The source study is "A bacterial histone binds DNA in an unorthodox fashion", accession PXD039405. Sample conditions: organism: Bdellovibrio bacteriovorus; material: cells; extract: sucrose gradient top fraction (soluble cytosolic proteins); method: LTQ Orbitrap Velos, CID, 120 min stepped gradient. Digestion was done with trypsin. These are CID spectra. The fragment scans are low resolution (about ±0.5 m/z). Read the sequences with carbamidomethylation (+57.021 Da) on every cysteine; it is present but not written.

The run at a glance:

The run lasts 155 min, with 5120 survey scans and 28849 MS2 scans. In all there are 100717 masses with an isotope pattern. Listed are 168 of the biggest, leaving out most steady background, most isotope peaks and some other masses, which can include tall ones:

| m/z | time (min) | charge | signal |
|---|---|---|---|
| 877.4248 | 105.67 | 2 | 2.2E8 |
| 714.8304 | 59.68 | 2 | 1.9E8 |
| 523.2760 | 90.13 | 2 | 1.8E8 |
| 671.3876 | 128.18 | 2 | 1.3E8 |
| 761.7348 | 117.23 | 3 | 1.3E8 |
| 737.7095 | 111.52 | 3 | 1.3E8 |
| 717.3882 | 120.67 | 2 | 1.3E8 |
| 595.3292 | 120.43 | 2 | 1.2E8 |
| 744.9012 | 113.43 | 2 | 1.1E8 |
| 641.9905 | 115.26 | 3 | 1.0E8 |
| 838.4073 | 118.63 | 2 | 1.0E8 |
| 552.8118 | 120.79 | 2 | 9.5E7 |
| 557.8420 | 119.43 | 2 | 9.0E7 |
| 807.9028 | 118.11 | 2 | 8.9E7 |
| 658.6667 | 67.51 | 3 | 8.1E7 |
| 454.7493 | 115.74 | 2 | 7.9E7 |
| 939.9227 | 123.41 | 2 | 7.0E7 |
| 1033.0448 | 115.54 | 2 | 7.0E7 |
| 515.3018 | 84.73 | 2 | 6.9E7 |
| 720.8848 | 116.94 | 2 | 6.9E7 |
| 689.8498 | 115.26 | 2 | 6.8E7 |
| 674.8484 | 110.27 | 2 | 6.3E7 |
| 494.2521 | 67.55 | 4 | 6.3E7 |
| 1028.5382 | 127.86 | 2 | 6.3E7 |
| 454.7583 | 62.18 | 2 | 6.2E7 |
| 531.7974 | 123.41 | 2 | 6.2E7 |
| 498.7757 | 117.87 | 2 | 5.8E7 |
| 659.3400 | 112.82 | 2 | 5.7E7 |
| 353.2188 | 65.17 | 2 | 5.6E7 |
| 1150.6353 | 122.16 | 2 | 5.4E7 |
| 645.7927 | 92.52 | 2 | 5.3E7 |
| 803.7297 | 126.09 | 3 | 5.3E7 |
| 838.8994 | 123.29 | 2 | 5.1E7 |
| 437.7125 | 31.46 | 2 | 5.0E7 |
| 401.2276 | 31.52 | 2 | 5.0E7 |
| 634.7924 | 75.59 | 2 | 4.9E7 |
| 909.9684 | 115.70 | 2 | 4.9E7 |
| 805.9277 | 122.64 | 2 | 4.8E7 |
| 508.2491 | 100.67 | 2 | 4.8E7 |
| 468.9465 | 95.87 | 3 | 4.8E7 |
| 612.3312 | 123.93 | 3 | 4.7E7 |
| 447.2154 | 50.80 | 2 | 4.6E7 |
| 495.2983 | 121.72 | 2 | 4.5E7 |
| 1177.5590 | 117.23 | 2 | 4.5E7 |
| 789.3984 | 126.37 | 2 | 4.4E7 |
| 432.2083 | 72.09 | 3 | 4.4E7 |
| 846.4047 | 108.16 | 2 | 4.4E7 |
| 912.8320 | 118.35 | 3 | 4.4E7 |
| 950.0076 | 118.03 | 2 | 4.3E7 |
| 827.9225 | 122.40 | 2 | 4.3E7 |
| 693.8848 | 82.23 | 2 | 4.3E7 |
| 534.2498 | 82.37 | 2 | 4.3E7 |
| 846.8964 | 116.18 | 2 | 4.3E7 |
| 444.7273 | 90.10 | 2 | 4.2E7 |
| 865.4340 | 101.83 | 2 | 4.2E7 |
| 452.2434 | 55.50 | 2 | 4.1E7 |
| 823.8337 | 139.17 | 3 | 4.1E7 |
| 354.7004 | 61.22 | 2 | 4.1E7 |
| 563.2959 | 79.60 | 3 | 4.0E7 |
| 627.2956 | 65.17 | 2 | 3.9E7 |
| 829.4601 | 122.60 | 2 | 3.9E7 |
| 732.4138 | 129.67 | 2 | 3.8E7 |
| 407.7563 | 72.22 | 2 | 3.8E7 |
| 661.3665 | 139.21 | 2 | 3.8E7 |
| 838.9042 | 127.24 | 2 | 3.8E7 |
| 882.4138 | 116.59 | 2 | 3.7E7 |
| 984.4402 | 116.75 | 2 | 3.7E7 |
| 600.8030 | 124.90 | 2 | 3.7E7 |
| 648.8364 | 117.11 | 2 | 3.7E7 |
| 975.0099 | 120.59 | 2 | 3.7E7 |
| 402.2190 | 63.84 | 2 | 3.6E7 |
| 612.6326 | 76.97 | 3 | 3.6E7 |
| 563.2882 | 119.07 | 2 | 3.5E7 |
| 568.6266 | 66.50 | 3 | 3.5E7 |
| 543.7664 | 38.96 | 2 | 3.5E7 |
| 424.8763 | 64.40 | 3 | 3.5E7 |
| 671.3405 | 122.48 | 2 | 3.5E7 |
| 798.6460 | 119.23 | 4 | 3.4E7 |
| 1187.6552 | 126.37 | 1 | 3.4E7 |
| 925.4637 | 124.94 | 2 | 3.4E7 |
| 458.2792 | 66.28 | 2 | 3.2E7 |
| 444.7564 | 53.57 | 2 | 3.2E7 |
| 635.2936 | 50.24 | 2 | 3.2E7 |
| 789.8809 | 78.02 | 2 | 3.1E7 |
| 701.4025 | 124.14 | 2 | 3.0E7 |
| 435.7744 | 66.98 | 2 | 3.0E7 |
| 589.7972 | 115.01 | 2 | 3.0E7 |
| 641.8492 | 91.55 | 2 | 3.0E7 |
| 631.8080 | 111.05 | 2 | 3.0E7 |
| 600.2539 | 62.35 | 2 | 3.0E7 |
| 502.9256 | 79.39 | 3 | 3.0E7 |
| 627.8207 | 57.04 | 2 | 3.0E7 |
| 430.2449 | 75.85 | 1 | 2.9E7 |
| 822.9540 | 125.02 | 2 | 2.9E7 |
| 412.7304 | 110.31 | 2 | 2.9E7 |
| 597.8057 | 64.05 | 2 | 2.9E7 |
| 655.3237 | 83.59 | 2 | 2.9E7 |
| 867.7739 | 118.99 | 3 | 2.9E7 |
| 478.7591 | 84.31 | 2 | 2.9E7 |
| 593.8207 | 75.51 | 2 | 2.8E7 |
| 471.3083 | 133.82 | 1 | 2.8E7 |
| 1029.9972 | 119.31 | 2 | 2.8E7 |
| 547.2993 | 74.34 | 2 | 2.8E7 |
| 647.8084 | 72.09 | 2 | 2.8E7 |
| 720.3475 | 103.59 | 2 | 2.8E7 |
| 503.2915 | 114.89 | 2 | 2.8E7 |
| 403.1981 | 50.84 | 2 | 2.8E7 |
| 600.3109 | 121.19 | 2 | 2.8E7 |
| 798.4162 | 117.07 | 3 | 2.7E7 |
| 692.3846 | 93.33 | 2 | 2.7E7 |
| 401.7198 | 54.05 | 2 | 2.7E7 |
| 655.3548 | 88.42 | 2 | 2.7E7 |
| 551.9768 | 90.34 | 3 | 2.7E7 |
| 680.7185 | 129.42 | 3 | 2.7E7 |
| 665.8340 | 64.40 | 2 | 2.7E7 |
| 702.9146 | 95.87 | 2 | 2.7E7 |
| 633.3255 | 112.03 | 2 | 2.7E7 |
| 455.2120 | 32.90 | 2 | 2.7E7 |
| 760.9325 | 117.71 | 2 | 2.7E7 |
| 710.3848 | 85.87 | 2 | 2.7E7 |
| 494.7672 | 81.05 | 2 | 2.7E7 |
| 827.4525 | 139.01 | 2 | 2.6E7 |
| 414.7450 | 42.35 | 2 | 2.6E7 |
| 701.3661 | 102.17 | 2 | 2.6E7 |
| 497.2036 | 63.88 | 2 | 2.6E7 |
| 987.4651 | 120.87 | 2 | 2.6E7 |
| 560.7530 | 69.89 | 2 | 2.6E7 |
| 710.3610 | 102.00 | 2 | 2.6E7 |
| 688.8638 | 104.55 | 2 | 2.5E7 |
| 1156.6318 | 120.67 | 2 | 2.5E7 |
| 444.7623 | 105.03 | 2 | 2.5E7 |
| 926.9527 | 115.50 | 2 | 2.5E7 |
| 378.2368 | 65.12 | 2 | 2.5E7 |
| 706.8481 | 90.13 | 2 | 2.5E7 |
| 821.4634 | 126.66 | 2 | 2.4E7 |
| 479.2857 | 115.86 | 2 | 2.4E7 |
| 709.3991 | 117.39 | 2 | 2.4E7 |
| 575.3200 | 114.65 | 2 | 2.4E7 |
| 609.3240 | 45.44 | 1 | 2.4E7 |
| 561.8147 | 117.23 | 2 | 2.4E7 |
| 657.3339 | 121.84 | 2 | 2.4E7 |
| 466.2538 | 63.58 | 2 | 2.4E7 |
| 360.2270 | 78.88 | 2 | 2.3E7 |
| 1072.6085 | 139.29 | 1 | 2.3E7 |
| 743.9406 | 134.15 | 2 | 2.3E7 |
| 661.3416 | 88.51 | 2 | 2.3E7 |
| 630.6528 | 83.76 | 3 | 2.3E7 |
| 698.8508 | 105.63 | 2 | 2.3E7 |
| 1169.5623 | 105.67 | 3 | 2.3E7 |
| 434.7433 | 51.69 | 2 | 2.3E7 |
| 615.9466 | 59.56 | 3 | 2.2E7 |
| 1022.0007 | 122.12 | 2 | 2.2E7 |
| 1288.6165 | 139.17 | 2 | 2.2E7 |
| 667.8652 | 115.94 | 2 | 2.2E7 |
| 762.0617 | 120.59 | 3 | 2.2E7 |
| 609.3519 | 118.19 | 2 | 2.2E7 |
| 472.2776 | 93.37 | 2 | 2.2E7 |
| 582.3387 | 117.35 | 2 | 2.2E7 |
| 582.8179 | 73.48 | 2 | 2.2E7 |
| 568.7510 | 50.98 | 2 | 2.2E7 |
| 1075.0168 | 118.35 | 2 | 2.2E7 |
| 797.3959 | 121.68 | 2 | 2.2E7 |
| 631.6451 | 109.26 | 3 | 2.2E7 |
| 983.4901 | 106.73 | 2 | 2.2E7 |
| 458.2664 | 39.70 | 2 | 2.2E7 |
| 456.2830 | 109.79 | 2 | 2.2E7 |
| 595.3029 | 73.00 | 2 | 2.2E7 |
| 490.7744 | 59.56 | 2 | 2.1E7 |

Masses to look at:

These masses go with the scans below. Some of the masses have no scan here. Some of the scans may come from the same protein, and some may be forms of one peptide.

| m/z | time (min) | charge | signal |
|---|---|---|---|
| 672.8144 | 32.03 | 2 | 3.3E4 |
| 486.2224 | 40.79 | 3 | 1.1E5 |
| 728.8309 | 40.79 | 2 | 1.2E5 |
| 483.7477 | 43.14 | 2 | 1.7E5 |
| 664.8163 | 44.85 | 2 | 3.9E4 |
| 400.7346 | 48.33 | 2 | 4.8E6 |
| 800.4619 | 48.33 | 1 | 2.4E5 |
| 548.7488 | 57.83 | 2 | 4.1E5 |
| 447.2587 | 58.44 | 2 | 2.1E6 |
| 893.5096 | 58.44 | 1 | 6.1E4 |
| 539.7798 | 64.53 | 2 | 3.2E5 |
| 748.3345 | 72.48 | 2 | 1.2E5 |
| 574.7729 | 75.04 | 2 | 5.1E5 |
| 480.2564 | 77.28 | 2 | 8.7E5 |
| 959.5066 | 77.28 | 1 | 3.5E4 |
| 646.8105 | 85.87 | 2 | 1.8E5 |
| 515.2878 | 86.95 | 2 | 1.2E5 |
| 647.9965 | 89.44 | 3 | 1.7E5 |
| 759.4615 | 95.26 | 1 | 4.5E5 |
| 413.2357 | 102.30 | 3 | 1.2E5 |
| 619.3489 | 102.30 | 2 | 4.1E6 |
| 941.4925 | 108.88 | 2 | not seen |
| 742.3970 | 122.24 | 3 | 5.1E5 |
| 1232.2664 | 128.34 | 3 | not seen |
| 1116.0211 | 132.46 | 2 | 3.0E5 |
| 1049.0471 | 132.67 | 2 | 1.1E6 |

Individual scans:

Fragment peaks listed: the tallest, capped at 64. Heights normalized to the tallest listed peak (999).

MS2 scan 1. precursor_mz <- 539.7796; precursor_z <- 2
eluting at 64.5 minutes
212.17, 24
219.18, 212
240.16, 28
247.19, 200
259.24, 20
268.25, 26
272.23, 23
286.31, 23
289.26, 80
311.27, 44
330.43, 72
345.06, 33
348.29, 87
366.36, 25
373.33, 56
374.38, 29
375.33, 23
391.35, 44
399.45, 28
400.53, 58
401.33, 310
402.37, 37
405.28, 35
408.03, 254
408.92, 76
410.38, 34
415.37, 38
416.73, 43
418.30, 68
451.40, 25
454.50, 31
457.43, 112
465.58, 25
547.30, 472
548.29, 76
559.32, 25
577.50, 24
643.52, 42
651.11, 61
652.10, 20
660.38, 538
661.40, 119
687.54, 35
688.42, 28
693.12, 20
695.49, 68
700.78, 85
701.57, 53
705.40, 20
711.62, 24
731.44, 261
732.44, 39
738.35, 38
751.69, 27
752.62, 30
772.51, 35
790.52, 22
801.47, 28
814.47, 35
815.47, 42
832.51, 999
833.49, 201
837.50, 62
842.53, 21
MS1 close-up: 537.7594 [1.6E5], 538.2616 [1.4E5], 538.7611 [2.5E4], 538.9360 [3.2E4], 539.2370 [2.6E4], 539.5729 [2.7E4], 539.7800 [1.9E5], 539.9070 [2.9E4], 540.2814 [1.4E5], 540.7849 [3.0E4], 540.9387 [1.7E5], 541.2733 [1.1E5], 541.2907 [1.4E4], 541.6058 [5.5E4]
Fragment ions: {"y2": 289.26, "y3": 418.30, "y4": 547.30, "y5": 660.38, "y6": 731.44, "y7": 832.51, "b2": 247.19, "b3": 348.29, "b7": 790.52, "y2-NH3": 272.23, "y7-H2O": 814.47, "y7-NH3": 815.47, "y7-H2O++": 408.03, "y8-H2O++": 457.43, "b4-H2O": 401.33, "b7-H2O": 772.51, "a2": 219.18, "b4-H2O isotope": 402.37, "y4 isotope": 548.29, "y6 isotope": 732.44, "y7 isotope": 833.49}
Proposed peptide: FVTAIEENR
Confidence: 99%
Source protein: Hypthetical protein (Bd2100, Q6MLB4)

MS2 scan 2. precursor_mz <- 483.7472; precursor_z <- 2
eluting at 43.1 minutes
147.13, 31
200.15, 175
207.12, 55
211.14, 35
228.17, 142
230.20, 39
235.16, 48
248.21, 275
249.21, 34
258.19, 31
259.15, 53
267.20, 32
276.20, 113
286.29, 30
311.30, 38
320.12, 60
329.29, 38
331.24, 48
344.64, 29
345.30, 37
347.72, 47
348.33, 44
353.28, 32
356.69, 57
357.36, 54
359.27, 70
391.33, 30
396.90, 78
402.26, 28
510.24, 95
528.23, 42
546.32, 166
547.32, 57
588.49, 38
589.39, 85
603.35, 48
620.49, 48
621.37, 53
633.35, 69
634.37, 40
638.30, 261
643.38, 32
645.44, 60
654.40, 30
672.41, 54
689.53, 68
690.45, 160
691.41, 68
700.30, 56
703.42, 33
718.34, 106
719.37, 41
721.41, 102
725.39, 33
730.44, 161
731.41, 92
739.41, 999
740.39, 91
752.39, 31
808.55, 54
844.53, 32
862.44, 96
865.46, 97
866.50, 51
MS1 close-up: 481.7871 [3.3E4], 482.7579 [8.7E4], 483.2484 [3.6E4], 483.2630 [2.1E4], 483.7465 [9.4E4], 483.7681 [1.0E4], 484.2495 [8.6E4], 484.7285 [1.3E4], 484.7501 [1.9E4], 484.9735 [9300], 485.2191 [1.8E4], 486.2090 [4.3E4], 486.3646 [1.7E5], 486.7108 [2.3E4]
Fragment ions: {"y1": 147.13, "y2": 276.20, "y4": 510.24, "y5": 638.30, "y6": 739.41, "b2": 228.17, "b3": 329.29, "b5": 528.23, "b6": 691.41, "y2-H2O": 258.19, "y2-NH3": 259.15, "y5-NH3": 621.37, "y6-H2O": 721.41, "b2-NH3": 211.14, "b3-H2O": 311.30, "a2": 200.15, "y6 isotope": 740.39}
Proposed peptide: NLTQAYEK
Confidence: 99%
Source protein: Hypthetical protein (Bd2100, Q6MLB4)

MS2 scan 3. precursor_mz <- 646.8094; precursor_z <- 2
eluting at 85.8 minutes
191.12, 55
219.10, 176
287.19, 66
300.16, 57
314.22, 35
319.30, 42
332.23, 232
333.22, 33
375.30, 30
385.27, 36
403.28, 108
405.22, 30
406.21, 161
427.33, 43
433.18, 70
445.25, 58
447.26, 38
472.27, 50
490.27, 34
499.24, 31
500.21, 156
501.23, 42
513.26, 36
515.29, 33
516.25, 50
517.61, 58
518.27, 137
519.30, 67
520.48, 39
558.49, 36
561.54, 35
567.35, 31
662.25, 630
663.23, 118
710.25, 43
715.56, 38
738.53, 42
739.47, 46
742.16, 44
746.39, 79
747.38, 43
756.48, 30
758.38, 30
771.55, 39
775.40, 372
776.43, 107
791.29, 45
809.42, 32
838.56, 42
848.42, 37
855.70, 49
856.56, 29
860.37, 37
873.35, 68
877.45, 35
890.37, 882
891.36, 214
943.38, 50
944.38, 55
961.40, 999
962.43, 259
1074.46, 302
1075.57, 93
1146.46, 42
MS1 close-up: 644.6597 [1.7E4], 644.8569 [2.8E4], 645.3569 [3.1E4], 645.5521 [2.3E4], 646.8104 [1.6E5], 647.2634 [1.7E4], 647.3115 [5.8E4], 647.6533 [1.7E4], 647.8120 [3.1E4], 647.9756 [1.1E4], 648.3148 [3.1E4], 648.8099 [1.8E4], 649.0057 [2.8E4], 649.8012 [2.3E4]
Fragment ions: {"y4": 433.18, "y6": 662.25, "y7": 775.40, "y8": 890.37, "y9": 961.40, "y10": 1074.46, "b2": 219.10, "b3": 332.23, "b4": 403.28, "b5": 518.27, "b7": 746.39, "b8": 860.37, "b11": 1146.46, "y7-NH3": 758.38, "y8-NH3": 873.35, "y9-H2O": 943.38, "y9-NH3": 944.38, "b3-H2O": 314.22, "b4-H2O": 385.27, "b5-H2O": 500.21, "a2": 191.12, "a4": 375.30, "a5": 490.27, "y6 isotope": 663.23, "b7 isotope": 747.38, "y7 isotope": 776.43, "y8 isotope": 891.36, "y9 isotope": 962.43, "y10 isotope": 1075.57}
Proposed peptide: AFIADLDNNGDK
Confidence: 99%
Source protein: Uncharacterized protein (Bd0991, Q6MP73)

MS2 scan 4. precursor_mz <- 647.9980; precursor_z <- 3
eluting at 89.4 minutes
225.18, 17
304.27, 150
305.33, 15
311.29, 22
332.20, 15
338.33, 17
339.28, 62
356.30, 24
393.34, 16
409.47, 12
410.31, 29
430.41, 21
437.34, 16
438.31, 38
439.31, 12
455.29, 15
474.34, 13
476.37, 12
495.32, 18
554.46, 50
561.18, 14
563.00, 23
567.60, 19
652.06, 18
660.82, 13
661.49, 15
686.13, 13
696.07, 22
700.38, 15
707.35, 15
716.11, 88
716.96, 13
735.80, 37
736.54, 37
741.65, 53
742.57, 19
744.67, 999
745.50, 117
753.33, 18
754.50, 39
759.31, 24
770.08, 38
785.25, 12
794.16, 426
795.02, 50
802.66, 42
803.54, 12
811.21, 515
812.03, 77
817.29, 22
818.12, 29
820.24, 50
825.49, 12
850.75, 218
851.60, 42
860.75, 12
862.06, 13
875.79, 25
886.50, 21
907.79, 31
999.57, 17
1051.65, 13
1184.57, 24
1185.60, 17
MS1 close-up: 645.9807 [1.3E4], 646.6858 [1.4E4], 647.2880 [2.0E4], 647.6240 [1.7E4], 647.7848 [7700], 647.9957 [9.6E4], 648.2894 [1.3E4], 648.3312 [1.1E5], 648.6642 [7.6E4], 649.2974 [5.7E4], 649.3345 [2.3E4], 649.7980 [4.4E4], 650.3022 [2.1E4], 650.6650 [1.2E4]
Fragment ions: {"y2": 304.27, "y7++": 430.41, "y12++": 716.11, "y13++": 744.67, "y14++": 794.16, "y15++": 850.75, "y16++": 907.79, "b3": 356.30, "b15++": 820.24, "b3-NH3": 339.28, "b4-NH3": 438.31, "b15-H2O++": 811.21, "b4-NH3 isotope": 439.31}
Proposed peptide: QNLVGQLNSEIGNRDER
Confidence: 98%
Source protein: Hypthetical protein (Bd2100, Q6MLB4)

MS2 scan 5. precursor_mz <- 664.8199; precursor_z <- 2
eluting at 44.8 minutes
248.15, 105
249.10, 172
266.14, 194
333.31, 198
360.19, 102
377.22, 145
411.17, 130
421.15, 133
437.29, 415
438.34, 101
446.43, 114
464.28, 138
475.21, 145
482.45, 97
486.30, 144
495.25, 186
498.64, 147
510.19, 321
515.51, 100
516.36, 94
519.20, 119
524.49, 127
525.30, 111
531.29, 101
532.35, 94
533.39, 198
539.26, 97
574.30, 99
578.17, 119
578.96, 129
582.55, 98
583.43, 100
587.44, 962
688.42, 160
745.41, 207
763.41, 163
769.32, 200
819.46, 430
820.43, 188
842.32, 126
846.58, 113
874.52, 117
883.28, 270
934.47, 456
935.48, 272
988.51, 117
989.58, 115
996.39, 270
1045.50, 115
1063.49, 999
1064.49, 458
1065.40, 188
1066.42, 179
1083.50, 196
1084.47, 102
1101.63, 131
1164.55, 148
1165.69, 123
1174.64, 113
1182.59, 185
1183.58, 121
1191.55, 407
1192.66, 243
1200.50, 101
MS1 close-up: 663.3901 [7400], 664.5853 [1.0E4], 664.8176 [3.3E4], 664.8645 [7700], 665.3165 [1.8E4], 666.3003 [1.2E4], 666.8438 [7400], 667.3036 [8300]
Fragment ions: {"y3": 333.31, "y4": 446.43, "y6": 688.42, "y7": 819.46, "y8": 934.47, "y9": 1063.49, "y10": 1191.55, "b2": 266.14, "b4": 510.19, "b6": 769.32, "b7": 883.28, "b8": 996.39, "b9": 1083.50, "b10": 1182.59, "y9-H2O": 1045.50, "y10-H2O++": 587.44, "b2-H2O": 248.15, "b2-NH3": 249.10, "b3-H2O": 377.22, "b10-H2O": 1164.55, "y7 isotope": 820.43, "y8 isotope": 935.48, "y9 isotope": 1064.49, "b9 isotope": 1084.47, "b10-H2O isotope": 1165.69, "b10 isotope": 1183.58, "y10 isotope": 1192.66}
Proposed peptide: HQEDMQNLSVK
Confidence: 99%
Source protein: Hypthetical protein (Bd2100, Q6MLB4)

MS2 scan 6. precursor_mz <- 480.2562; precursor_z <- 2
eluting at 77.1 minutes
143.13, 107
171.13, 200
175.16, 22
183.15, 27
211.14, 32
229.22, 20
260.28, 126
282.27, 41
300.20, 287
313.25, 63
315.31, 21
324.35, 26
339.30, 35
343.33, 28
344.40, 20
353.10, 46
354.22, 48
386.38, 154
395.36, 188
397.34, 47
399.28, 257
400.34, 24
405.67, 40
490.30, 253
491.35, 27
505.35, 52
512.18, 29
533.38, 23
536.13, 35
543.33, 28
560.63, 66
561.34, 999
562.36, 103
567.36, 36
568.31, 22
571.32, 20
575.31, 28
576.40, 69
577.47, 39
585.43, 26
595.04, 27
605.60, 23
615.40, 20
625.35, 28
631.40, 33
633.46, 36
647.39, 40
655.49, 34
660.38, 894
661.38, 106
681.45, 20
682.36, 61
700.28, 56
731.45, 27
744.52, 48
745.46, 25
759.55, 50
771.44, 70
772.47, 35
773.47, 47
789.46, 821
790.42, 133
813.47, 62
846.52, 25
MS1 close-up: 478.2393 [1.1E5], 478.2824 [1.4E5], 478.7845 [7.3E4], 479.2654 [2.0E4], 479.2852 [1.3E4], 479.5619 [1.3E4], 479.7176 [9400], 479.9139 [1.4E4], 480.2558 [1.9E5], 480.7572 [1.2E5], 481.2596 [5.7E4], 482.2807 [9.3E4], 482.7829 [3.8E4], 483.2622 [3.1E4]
Fragment ions: {"y2": 260.28, "y4": 490.30, "y5": 561.34, "y6": 660.38, "y7": 789.46, "y7++": 395.36, "b2": 171.13, "b3": 300.20, "b4": 399.28, "b6": 585.43, "b7": 700.28, "b8": 813.47, "y5-H2O": 543.33, "y7-H2O": 771.44, "y7-H2O++": 386.38, "b3-H2O": 282.27, "b6-H2O": 567.36, "b7-H2O": 682.36, "a2": 143.13, "b4 isotope": 400.34, "y4 isotope": 491.35, "y5 isotope": 562.36, "y6 isotope": 661.38, "y7 isotope": 790.42}
Proposed peptide: GLEVADDLK
Confidence: 99%
Source protein: STAS domain-containing protein (Bd1409, Q6MN53)

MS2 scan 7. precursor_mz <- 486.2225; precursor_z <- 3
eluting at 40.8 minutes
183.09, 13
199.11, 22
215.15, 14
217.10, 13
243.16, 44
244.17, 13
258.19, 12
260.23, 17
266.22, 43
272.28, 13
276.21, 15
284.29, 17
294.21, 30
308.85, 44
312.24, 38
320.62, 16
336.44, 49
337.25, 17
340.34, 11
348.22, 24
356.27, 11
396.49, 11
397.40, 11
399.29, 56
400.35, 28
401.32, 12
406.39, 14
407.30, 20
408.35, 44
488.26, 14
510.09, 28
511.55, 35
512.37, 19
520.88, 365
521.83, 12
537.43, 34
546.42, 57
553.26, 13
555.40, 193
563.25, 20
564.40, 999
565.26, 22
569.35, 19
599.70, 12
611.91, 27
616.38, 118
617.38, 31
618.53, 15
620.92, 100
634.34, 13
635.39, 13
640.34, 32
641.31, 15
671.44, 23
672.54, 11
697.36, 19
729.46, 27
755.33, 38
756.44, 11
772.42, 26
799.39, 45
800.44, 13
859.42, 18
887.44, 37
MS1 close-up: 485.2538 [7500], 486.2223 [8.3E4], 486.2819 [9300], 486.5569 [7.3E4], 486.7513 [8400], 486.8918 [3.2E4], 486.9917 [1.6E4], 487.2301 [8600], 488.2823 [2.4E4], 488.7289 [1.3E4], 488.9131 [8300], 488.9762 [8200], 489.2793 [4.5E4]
Fragment ions: {"y3": 348.22, "y5": 640.34, "y6": 755.33, "y8++": 520.88, "y9++": 564.40, "y10++": 620.92, "b2-H2O": 199.11, "b3-H2O": 312.24, "b4-H2O": 399.29, "b7-H2O": 799.39, "b9++ or y9-H2O++": 555.40, "y5 isotope": 641.31, "y6 isotope": 756.44, "b7-H2O isotope": 800.44}
Proposed peptide: ESLSERDYENSK
Confidence: 99%
Source protein: Hypthetical protein (Bd2100, Q6MLB4)

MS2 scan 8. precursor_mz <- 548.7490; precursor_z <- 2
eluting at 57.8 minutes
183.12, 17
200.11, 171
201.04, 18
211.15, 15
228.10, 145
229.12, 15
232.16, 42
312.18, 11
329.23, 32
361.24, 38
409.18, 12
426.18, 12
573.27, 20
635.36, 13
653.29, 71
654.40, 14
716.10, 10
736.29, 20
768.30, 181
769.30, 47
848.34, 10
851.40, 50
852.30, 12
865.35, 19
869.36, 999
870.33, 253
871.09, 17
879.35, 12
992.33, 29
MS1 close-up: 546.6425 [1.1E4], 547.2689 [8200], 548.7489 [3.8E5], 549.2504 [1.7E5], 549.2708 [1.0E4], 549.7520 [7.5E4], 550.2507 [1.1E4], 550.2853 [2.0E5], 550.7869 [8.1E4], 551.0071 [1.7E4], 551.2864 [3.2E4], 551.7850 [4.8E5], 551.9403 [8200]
Fragment ions: {"y2": 232.16, "y3": 361.24, "y5": 653.29, "y6": 768.30, "y7": 869.36, "b2": 228.10, "b3": 329.23, "b5": 573.27, "b6": 736.29, "b7": 865.35, "y7-H2O": 851.40, "b2-NH3": 211.15, "b3-NH3": 312.18, "b4-H2O": 426.18, "a2": 200.11, "y5 isotope": 654.40, "y6 isotope": 769.30, "y7 isotope": 870.33}
Proposed peptide: NITDEYEGR
Confidence: 99%
Source protein: Hypthetical protein (Bd2100, Q6MLB4)

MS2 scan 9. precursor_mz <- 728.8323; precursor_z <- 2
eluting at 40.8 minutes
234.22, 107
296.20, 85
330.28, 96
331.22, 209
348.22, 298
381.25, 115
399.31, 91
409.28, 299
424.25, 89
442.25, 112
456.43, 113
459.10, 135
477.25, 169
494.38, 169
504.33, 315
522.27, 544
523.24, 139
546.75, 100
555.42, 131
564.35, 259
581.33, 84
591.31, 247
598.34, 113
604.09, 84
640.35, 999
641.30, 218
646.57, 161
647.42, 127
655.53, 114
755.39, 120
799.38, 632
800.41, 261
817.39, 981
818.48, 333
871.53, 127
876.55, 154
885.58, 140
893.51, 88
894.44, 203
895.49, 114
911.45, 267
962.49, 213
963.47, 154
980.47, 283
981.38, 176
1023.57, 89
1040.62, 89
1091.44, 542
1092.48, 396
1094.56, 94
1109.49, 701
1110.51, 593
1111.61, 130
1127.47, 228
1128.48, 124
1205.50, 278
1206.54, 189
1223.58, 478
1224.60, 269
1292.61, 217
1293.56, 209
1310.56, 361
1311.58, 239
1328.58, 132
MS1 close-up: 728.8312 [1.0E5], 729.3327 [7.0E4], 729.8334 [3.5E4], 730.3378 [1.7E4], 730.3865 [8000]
Same neutral mass as scan 7, in a different charge state and at about the same time. Shared peaks include scan 7's y3, y5, y6 and y9++.
Fragment ions: {"y2": 234.22, "y3": 348.22, "y4": 477.25, "y5": 640.35, "y6": 755.39, "y7": 911.45, "y7++": 456.43, "y8": 1040.62, "y9": 1127.47, "y9++": 564.35, "b3": 330.28, "b7": 817.39, "b8": 980.47, "b9": 1109.49, "b10": 1223.58, "b11": 1310.56, "y3-NH3": 331.22, "y7-NH3": 894.44, "b4-H2O": 399.31, "b7-H2O": 799.38, "b8-H2O": 962.49, "b9-H2O": 1091.44, "b10-H2O": 1205.50, "b11-H2O": 1292.61, "b9++ or y9-H2O++": 555.42, "y5 isotope": 641.30, "b7 isotope": 818.48, "y7-NH3 isotope": 895.49, "b8 isotope": 981.38, "b9-H2O isotope": 1092.48, "b9 isotope": 1110.51, "y9 isotope": 1128.48, "b10 isotope": 1224.60, "b11 isotope": 1311.58}
Proposed peptide: ESLSERDYENSK
Confidence: 99%
Source protein: Hypthetical protein (Bd2100, Q6MLB4)

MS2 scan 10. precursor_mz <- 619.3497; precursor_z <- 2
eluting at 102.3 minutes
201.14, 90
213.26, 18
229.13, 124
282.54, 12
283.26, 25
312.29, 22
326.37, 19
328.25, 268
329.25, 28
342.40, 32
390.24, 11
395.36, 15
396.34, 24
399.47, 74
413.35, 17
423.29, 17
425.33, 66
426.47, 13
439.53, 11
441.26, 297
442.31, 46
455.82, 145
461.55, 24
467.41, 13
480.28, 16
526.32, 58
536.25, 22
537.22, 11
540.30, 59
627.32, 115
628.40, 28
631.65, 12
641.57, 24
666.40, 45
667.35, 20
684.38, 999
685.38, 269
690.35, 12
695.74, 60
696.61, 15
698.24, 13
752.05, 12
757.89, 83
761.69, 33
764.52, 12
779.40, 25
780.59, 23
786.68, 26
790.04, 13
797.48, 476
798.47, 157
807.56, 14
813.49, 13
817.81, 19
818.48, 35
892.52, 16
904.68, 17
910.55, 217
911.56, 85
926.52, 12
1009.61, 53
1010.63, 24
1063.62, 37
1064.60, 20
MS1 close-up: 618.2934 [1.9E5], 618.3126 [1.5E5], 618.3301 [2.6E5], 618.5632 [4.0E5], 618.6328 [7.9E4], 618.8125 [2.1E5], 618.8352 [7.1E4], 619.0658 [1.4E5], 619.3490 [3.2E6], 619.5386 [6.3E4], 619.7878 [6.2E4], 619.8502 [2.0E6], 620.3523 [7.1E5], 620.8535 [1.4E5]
Fragment ions: {"y2": 312.29, "y3": 425.33, "y4": 540.30, "y5": 627.32, "y6": 684.38, "y7": 797.48, "y7++": 399.47, "y8": 910.55, "y8++": 455.82, "y9": 1009.61, "b2": 229.13, "b3": 328.25, "b4": 441.26, "b8": 813.49, "b10": 1063.62, "y6-H2O": 666.40, "y7-H2O": 779.40, "a2": 201.14, "a5": 526.32, "y3 isotope": 426.47, "b4 isotope": 442.31, "y5 isotope": 628.40, "y6 isotope": 685.38, "y7 isotope": 798.47, "y8 isotope": 911.56, "y9 isotope": 1010.63, "b10 isotope": 1064.60}
Proposed peptide: DIVLLGSDLHR
Confidence: 99%
Source protein: Uncharacterized protein (Bd0991, Q6MP73)

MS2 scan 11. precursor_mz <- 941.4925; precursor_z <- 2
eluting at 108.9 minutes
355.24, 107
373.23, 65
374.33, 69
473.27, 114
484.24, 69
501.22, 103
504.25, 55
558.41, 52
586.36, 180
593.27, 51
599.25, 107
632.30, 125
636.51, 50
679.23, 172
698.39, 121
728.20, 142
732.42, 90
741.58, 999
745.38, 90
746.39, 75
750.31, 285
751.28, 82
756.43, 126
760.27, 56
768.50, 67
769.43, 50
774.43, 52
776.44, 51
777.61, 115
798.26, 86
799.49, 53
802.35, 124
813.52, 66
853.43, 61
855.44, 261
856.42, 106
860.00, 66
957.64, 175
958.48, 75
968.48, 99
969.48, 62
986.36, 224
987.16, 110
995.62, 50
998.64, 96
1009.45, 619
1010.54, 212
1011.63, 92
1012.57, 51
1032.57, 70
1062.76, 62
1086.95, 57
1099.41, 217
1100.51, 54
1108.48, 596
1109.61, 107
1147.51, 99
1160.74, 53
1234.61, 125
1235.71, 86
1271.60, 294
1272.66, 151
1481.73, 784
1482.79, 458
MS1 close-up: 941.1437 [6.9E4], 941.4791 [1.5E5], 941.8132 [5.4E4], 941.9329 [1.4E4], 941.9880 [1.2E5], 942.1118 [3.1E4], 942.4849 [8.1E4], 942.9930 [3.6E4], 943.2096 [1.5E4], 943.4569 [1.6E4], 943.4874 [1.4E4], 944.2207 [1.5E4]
Fragment ions: {"y3": 355.24, "y4": 484.24, "y5": 599.25, "y6": 728.20, "y9": 1009.45, "y10": 1108.48, "y11": 1271.60, "y11++": 636.51, "y13": 1481.73, "y13++": 741.58, "b7": 774.43, "y13-H2O++": 732.42, "b6-H2O": 593.27, "b7-H2O": 756.43, "b8-H2O": 855.44, "b9-H2O": 968.48, "a4": 373.23, "b8-H2O isotope": 856.42, "b9-H2O isotope": 969.48, "y9 isotope": 1010.54, "y10 isotope": 1109.61, "y11 isotope": 1272.66, "y13 isotope": 1482.79}
Proposed peptide: ETGIPLYVLPAEDEHAK
Confidence: 90%
Source protein: Uncharacterized protein (Bd0991, Q6MP73)

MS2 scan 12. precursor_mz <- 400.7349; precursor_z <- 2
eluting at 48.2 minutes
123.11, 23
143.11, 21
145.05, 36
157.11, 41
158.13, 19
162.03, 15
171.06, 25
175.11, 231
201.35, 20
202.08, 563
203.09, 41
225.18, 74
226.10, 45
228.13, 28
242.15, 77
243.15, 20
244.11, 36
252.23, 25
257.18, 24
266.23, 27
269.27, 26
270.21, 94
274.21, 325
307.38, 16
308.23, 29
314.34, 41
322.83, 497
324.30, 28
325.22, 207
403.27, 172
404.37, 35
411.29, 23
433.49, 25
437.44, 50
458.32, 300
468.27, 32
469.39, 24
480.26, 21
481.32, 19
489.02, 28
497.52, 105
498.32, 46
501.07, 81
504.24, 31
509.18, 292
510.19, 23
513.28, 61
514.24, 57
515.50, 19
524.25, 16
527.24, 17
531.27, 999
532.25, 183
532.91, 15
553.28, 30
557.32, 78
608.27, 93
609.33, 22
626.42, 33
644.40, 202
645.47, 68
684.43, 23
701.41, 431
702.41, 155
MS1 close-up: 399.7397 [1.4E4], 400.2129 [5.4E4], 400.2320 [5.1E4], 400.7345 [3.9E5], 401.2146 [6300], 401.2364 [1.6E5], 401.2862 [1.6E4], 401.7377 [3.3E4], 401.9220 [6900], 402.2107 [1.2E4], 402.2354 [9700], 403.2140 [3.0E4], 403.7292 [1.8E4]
Fragment ions: {"y1": 175.11, "y3": 403.27, "y4": 531.27, "y5": 644.40, "y5++": 322.83, "y6": 701.41, "b3": 270.21, "b5": 497.52, "y4-H2O": 513.28, "y6-NH3": 684.43, "b3-H2O": 252.23, "b5-NH3": 480.26, "b6-H2O": 608.27, "a3": 242.15, "y3 isotope": 404.37, "y4 isotope": 532.25, "y5 isotope": 645.47, "y6 isotope": 702.41}
Proposed peptide: VGIQVER
Confidence: 95%
Alternative assignments: VGIQEVR 5%
The order of two neighbouring residues is in doubt.
Source protein: Uncharacterized protein (Bd0991, Q6MP73)

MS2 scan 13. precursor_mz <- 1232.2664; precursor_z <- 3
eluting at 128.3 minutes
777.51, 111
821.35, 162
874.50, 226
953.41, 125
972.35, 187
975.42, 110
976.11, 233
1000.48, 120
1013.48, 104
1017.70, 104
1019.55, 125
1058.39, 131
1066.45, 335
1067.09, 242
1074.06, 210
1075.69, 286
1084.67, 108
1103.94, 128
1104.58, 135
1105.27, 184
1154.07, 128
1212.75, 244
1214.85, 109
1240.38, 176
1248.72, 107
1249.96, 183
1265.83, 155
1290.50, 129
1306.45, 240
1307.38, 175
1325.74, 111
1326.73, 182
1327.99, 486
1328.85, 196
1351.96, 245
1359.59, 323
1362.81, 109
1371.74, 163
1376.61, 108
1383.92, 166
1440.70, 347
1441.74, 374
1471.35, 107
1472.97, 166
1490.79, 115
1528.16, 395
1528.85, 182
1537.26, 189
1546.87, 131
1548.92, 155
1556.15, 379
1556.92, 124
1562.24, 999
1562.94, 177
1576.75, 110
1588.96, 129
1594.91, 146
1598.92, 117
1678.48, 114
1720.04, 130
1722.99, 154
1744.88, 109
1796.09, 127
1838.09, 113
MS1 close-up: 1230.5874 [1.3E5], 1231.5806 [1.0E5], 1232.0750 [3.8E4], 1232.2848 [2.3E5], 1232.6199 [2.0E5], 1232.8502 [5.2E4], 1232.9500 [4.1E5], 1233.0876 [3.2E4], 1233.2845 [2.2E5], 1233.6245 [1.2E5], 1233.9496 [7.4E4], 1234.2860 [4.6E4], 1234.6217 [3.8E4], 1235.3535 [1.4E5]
Fragment ions: none made
Proposed peptide: no peptide assigned

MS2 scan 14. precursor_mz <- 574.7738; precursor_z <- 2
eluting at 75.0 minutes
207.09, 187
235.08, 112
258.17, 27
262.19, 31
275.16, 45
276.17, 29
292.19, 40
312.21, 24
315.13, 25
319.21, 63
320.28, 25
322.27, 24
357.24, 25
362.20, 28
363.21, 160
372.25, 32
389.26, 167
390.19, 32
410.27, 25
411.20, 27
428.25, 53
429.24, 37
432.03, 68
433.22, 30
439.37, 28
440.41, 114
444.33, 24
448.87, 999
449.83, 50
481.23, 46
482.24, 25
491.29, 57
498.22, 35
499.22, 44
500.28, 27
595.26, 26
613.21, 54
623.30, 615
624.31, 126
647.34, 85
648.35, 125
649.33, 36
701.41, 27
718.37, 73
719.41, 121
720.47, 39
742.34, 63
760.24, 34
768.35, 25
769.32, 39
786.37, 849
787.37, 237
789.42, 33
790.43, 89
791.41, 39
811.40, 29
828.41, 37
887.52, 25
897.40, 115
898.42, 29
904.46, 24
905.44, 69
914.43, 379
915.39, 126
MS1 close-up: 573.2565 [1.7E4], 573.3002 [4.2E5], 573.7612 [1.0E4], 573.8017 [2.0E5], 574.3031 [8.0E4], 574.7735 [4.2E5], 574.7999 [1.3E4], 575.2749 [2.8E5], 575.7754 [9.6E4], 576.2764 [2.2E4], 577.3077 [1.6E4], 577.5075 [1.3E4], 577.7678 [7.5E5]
Fragment ions: {"y2": 275.16, "y3": 389.26, "y5": 623.30, "y6": 786.37, "y7": 914.43, "b2": 235.08, "b3": 363.21, "b5": 613.21, "b6": 760.24, "y2-NH3": 258.17, "y3-NH3": 372.25, "y6-H2O": 768.35, "y6-NH3": 769.32, "y7-NH3": 897.40, "y7-H2O++": 448.87, "b5-H2O": 595.26, "b6-H2O": 742.34, "a2": 207.09, "a4": 498.22, "y3 isotope": 390.19, "y5 isotope": 624.31, "y6 isotope": 787.37, "y7-NH3 isotope": 898.42, "y7 isotope": 915.39}
Proposed peptide: SFQYSFNQK
Confidence: 99%
Source protein: STAS domain-containing protein (Bd1409, Q6MN53)

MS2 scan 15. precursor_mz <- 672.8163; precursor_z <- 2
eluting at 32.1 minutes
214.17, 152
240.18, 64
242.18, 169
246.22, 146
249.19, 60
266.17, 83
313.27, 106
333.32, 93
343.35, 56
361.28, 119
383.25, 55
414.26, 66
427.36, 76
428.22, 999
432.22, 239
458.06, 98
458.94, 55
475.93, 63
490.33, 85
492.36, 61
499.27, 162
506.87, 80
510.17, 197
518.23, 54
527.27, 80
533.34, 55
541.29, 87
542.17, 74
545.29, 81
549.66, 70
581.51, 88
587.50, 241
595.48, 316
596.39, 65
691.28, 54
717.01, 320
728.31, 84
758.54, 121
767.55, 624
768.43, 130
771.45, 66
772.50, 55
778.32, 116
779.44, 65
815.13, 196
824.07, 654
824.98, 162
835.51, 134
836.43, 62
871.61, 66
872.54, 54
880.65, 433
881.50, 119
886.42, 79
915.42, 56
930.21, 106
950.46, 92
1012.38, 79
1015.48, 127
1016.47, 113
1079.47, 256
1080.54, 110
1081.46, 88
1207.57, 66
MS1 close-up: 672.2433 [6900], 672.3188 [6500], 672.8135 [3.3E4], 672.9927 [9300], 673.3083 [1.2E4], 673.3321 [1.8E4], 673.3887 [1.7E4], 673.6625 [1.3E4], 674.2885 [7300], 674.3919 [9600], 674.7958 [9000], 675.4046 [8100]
Compared with scan 5, the neutral mass is about 15.99 Da heavier. Recurring here: that scan's b2, b4 and y3. Shifted by that mass: that scan's b8 to 1012.38, y7 to 835.51, y8 to 950.46, y9 to 1079.47, y10 to 1207.57.
Fragment ions: {"y2": 246.22, "y3": 333.32, "y7": 835.51, "y8": 950.46, "y8++": 475.93, "y9": 1079.47, "y10": 1207.57, "b2": 266.17, "b4": 510.17, "b8": 1012.38, "y4-H2O": 428.22, "y10-H2O++": 595.48, "b2-NH3": 249.19, "b4-H2O": 492.36, "y7 isotope": 836.43, "y9 isotope": 1080.54}
Proposed peptide: HQEDM[Oxidation]QNLSVK
Confidence: 99%
Source protein: Hypthetical protein (Bd2100, Q6MLB4)

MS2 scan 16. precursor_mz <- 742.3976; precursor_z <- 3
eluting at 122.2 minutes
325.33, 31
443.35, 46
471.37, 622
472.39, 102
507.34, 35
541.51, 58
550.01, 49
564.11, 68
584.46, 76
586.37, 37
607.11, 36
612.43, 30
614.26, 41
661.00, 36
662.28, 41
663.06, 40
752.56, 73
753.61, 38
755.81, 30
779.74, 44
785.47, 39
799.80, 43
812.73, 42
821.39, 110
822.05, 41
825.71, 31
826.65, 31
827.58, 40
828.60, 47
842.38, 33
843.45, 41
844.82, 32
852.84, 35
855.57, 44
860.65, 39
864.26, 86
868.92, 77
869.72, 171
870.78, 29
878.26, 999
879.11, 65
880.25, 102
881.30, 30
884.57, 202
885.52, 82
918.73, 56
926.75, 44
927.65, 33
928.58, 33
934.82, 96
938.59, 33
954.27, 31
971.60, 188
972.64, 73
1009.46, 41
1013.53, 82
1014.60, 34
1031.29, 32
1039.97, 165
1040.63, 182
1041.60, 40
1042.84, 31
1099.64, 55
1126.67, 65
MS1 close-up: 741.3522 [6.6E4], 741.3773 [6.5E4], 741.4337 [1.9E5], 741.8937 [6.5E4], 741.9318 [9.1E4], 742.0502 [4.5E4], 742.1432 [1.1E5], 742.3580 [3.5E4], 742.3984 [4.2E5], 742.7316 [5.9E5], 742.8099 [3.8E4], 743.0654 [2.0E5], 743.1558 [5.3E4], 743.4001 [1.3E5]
Fragment ions: {"y4": 471.37, "y5": 584.46, "y8": 971.60, "y9": 1099.64, "y10++": 607.11, "b5": 586.37, "b7": 785.47, "b9": 1013.53, "b9++": 507.34, "b10": 1126.67, "b14++": 821.39, "b15++": 878.26, "y7 or b8": 884.57, "b18++ or y18-H2O++": 1039.97, "y4 isotope": 472.39, "y8 isotope": 972.64, "b9 isotope": 1014.60}
Proposed peptide: KDGVWQAVEIQSWNIPNIK
Confidence: 99%
Source protein: Uncharacterized protein (Bd0991, Q6MP73)

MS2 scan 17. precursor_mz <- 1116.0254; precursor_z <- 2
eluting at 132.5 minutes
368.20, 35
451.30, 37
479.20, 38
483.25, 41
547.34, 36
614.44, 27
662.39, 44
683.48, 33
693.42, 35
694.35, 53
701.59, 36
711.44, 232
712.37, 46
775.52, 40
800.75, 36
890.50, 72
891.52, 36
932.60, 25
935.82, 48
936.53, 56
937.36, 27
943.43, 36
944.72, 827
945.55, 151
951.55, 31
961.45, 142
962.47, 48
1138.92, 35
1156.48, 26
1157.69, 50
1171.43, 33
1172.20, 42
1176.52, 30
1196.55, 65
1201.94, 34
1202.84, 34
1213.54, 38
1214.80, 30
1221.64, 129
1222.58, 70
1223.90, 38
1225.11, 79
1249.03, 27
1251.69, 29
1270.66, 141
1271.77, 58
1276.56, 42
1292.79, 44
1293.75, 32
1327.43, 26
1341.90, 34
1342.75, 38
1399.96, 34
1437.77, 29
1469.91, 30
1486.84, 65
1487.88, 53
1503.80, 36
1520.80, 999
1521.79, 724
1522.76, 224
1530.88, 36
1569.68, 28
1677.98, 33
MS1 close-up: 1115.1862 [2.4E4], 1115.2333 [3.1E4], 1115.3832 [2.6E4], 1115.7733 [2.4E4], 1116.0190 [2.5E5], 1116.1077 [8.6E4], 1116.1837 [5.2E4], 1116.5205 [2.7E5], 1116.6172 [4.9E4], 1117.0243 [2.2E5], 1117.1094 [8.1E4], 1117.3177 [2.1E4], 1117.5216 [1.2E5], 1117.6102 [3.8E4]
Against scan 3, this peptide measures about 938.43 Da heavier. Shared peaks include scan 3's y6, y7, y8 and y9. Shifted by that mass: scan 3's b2 to 1157.69 (b11 here), b3 to 1270.66 (b12 here), b4 to 1341.90 (b13 here).
Fragment ions: {"y5": 547.34, "y6": 662.39, "y7": 775.52, "y8": 890.50, "y9": 961.45, "y11": 1221.64, "y12": 1292.79, "y14": 1520.80, "y18++": 944.72, "b7": 711.44, "b11": 1157.69, "b12": 1270.66, "b13": 1341.90, "y9-H2O": 943.43, "y14-NH3": 1503.80, "b7-H2O": 693.42, "b7-NH3": 694.35, "a7": 683.48, "b7 isotope": 712.37, "y8 isotope": 891.52, "y9 isotope": 962.47, "y11 isotope": 1222.58, "b12 isotope": 1271.77, "y12 isotope": 1293.75, "y14 isotope": 1521.79}
Proposed peptide: DVEPNGVPMAFIADLDNNGDK
Confidence: 99%
Source protein: Uncharacterized protein (Bd0991, Q6MP73)

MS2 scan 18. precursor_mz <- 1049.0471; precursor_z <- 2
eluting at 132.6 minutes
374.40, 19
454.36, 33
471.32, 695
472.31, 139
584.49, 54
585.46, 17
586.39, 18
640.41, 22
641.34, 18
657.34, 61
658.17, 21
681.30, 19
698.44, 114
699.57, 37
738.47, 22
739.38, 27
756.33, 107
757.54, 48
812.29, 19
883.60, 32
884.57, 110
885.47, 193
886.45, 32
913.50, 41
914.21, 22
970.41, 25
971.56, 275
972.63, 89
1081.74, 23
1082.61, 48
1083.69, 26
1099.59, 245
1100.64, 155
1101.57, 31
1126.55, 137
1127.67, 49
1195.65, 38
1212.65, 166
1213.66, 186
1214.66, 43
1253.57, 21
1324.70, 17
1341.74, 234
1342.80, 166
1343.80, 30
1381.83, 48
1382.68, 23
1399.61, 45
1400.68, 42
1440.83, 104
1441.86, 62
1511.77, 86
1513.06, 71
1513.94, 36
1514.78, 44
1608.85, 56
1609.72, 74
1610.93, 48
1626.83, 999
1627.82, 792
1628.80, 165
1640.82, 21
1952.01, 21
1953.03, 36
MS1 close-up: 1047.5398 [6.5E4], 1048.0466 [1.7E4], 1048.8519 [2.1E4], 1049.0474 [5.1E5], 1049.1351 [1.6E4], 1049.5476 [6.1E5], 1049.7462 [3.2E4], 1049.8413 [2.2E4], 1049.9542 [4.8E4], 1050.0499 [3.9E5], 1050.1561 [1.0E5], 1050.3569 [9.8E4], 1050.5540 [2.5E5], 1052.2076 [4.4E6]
Compared with scan 16, this peptide measures about 128.09 Da lighter. The peaks in common include scan 16's y4, y5, y8 and y9. Shifted by that mass: that scan's b7 to 657.34 (b6 here), b9 to 885.47 (b8 here).
Fragment ions: {"y3": 374.40, "y4": 471.32, "y5": 584.49, "y6": 698.44, "y7": 884.57, "y8": 971.56, "y9": 1099.59, "y10": 1212.65, "y11": 1341.74, "y12": 1440.83, "y13": 1511.77, "y15++": 913.50, "b5": 586.39, "b6": 657.34, "b7": 756.33, "b8": 885.47, "b10": 1126.55, "b11": 1213.66, "b12": 1399.61, "b14": 1626.83, "y4-NH3": 454.36, "y9-H2O": 1081.74, "y9-NH3": 1082.61, "y11-NH3": 1324.70, "b6-NH3": 640.41, "b7-H2O": 738.47, "b7-NH3": 739.38, "b14-H2O": 1608.85, "b14-NH3": 1609.72, "y4 isotope": 472.31, "y5 isotope": 585.46, "b6 isotope": 658.17, "y6 isotope": 699.57, "b8 isotope": 886.45, "y8 isotope": 972.63, "y9-NH3 isotope": 1083.69, "y9 isotope": 1100.64, "b10 isotope": 1127.67, "b11 isotope": 1214.66, "y11 isotope": 1342.80, "b12 isotope": 1400.68, "y12 isotope": 1441.86, "b14 isotope": 1627.82}
Proposed peptide: DGVWQAVEIQSWNIPNIK
Confidence: 99%
Source protein: Uncharacterized protein (Bd0991, Q6MP73)

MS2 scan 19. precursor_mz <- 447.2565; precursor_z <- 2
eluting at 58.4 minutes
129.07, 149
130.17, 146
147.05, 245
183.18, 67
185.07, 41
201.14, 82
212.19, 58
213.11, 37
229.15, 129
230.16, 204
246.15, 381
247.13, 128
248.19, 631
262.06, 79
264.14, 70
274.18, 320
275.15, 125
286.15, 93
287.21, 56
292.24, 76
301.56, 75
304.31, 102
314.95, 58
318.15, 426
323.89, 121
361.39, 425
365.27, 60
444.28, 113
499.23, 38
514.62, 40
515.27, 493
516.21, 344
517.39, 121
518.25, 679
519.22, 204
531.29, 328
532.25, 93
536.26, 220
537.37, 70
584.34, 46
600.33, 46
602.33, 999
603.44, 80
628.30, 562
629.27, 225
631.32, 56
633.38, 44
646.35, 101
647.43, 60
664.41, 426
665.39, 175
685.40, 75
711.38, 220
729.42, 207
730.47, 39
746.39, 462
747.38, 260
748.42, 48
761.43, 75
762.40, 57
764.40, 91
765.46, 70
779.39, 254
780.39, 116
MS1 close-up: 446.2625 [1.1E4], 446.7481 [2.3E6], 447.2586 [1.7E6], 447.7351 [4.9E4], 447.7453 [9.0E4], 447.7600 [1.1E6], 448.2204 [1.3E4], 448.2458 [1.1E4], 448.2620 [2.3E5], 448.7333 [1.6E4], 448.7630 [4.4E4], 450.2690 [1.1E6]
Fragment ions: {"y1": 147.05, "y2": 248.19, "y3": 361.39, "y5": 531.29, "y6": 602.33, "b2": 292.24, "b6": 646.35, "y1-H2O": 129.07, "y2-H2O": 230.16, "y6-H2O": 584.34, "b2-H2O": 274.18, "b4-H2O": 444.28, "b5-H2O": 515.27, "b6-H2O": 628.30, "b7-H2O": 729.42, "a2": 264.14, "y5 isotope": 532.25, "y6 isotope": 603.44}
Proposed peptide: QYAVALTK
Confidence: 99%
Source protein: Uncharacterized protein (Bd0991, Q6MP73)

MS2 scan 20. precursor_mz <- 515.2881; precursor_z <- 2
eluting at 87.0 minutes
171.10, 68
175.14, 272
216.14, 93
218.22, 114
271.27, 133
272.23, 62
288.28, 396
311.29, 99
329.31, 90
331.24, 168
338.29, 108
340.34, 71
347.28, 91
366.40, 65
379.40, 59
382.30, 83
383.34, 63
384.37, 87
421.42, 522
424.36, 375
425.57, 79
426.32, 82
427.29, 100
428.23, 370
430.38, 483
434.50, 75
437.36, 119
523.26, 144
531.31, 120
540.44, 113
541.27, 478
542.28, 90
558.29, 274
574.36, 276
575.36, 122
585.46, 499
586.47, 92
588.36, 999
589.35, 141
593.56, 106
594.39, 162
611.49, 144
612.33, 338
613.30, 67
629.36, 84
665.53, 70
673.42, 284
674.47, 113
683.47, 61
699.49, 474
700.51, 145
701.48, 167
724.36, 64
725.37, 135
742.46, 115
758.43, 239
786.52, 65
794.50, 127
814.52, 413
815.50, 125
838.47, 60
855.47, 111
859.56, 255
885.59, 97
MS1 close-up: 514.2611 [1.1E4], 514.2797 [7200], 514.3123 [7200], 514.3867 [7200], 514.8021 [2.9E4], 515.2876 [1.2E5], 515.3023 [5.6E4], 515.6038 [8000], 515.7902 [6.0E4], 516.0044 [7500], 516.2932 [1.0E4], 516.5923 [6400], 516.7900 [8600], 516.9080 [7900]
Fragment ions: {"y1": 175.14, "y2": 288.28, "y5": 585.46, "y6": 699.49, "y7": 814.52, "y8": 885.59, "b3": 216.14, "b4": 331.24, "b6": 558.29, "b7": 629.36, "b8": 742.46, "b9": 855.47, "b5-H2O": 427.29, "b5-NH3": 428.23, "b6-NH3": 541.27, "b7-NH3": 612.33, "b8-H2O": 724.36, "b8-NH3": 725.37, "b9-NH3": 838.47, "b6-NH3 isotope": 542.28, "y5 isotope": 586.47, "b7-NH3 isotope": 613.30, "y6 isotope": 700.51, "y7 isotope": 815.50}
Proposed peptide: SGADNLALLR
Confidence: 99%
Source protein: Putative fibronectin/fibrinogen-binding protein (Bd1021, Q6MP44)

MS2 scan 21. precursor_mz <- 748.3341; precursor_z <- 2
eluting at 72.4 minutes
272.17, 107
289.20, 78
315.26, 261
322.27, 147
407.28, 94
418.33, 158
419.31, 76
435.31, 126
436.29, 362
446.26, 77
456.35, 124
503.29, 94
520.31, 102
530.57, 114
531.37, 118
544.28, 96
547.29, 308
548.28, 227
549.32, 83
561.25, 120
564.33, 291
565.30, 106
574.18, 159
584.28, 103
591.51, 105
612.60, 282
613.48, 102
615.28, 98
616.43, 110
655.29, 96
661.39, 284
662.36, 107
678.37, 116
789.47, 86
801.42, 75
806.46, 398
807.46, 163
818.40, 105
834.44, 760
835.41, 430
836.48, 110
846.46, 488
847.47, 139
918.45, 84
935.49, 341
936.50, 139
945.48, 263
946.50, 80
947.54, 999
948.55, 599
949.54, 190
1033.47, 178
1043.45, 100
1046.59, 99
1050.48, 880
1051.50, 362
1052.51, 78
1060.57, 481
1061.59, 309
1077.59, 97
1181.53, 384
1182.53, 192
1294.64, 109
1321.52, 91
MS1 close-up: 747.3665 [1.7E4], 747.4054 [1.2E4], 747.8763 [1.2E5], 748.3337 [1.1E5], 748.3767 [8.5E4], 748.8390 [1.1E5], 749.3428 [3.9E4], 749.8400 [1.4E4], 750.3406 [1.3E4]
Fragment ions: {"y2": 322.27, "y3": 436.29, "y4": 564.33, "y5": 678.37, "y6": 806.46, "y7": 935.49, "y8": 1050.48, "y9": 1181.53, "y9++": 591.51, "y10": 1294.64, "b3": 315.26, "b4": 446.26, "b5": 561.25, "b7": 818.40, "b9": 1060.57, "b11": 1321.52, "y4-NH3": 547.29, "y5-NH3": 661.39, "y7-NH3": 918.45, "y8-NH3": 1033.47, "b5-NH3": 544.28, "b7-NH3": 801.42, "b9-NH3": 1043.45, "a4 or y3-H2O": 418.33, "y4 isotope": 565.30, "y5-NH3 isotope": 662.36, "y6 isotope": 807.46, "y7 isotope": 936.50, "y8 isotope": 1051.50, "b9 isotope": 1061.59, "y9 isotope": 1182.53}
Proposed peptide: SNLMDEQNQNFR
Confidence: 99%
Source protein: Hypthetical protein (Bd2100, Q6MLB4)

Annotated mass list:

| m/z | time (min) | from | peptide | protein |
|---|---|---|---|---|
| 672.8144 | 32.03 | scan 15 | HQEDM[Oxidation]QNLSVK | Hypthetical protein (Q6MLB4) |
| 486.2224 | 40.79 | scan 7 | ESLSERDYENSK | Hypthetical protein (Q6MLB4) |
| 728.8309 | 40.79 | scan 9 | ESLSERDYENSK | Hypthetical protein (Q6MLB4) |
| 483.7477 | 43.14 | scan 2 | NLTQAYEK | Hypthetical protein (Q6MLB4) |
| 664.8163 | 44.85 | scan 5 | HQEDMQNLSVK | Hypthetical protein (Q6MLB4) |
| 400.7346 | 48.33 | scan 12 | VGIQVER | Uncharacterized protein (Q6MP73) |
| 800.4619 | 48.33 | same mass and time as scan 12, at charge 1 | VGIQVER | Uncharacterized protein (Q6MP73) |
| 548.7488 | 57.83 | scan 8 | NITDEYEGR | Hypthetical protein (Q6MLB4) |
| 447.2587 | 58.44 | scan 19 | QYAVALTK | Uncharacterized protein (Q6MP73) |
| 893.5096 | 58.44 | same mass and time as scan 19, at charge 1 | QYAVALTK | Uncharacterized protein (Q6MP73) |
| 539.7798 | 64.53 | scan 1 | FVTAIEENR | Hypthetical protein (Q6MLB4) |
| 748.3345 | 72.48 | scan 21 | SNLMDEQNQNFR | Hypthetical protein (Q6MLB4) |
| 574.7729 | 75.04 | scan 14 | SFQYSFNQK | STAS domain-containing protein (Q6MN53) |
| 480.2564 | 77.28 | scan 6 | GLEVADDLK | STAS domain-containing protein (Q6MN53) |
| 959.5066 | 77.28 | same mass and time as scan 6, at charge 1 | GLEVADDLK | STAS domain-containing protein (Q6MN53) |
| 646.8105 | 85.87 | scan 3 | AFIADLDNNGDK | Uncharacterized protein (Q6MP73) |
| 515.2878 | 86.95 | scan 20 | SGADNLALLR | Putative fibronectin/fibrinogen-binding protein (Q6MP44) |
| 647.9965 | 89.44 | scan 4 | QNLVGQLNSEIGNRDER | Hypthetical protein (Q6MLB4) |
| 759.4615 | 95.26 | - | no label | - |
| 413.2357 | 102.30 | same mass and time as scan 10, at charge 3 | DIVLLGSDLHR | Uncharacterized protein (Q6MP73) |
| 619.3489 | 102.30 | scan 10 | DIVLLGSDLHR | Uncharacterized protein (Q6MP73) |
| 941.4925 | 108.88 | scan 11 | ETGIPLYVLPAEDEHAK | Uncharacterized protein (Q6MP73) |
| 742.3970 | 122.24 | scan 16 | KDGVWQAVEIQSWNIPNIK | Uncharacterized protein (Q6MP73) |
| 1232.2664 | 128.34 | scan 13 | no label | - |
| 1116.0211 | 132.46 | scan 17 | DVEPNGVPMAFIADLDNNGDK | Uncharacterized protein (Q6MP73) |
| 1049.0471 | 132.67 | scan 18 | DGVWQAVEIQSWNIPNIK | Uncharacterized protein (Q6MP73) |

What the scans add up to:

- Scans 1, 2, 4, 5, 7, 8, 9, 15 and 21: 7 peptides of Hypthetical protein (Bd2100, Q6MLB4). These scans cover residues 51-59, 69-80, 127-152, 262-273, 315-322 and 540-550 of its 558 residues.
- Scans 3, 10, 11, 12, 16, 17, 18 and 19: 8 peptides of Uncharacterized protein (Bd0991, Q6MP73). These scans cover residues 74-132, 144-160 and 166-172 of its 193 residues.
- Scans 6 and 14: 2 peptides of STAS domain-containing protein (Bd1409, Q6MN53). These scans cover residues 19-27 and 116-124 of its 134 residues.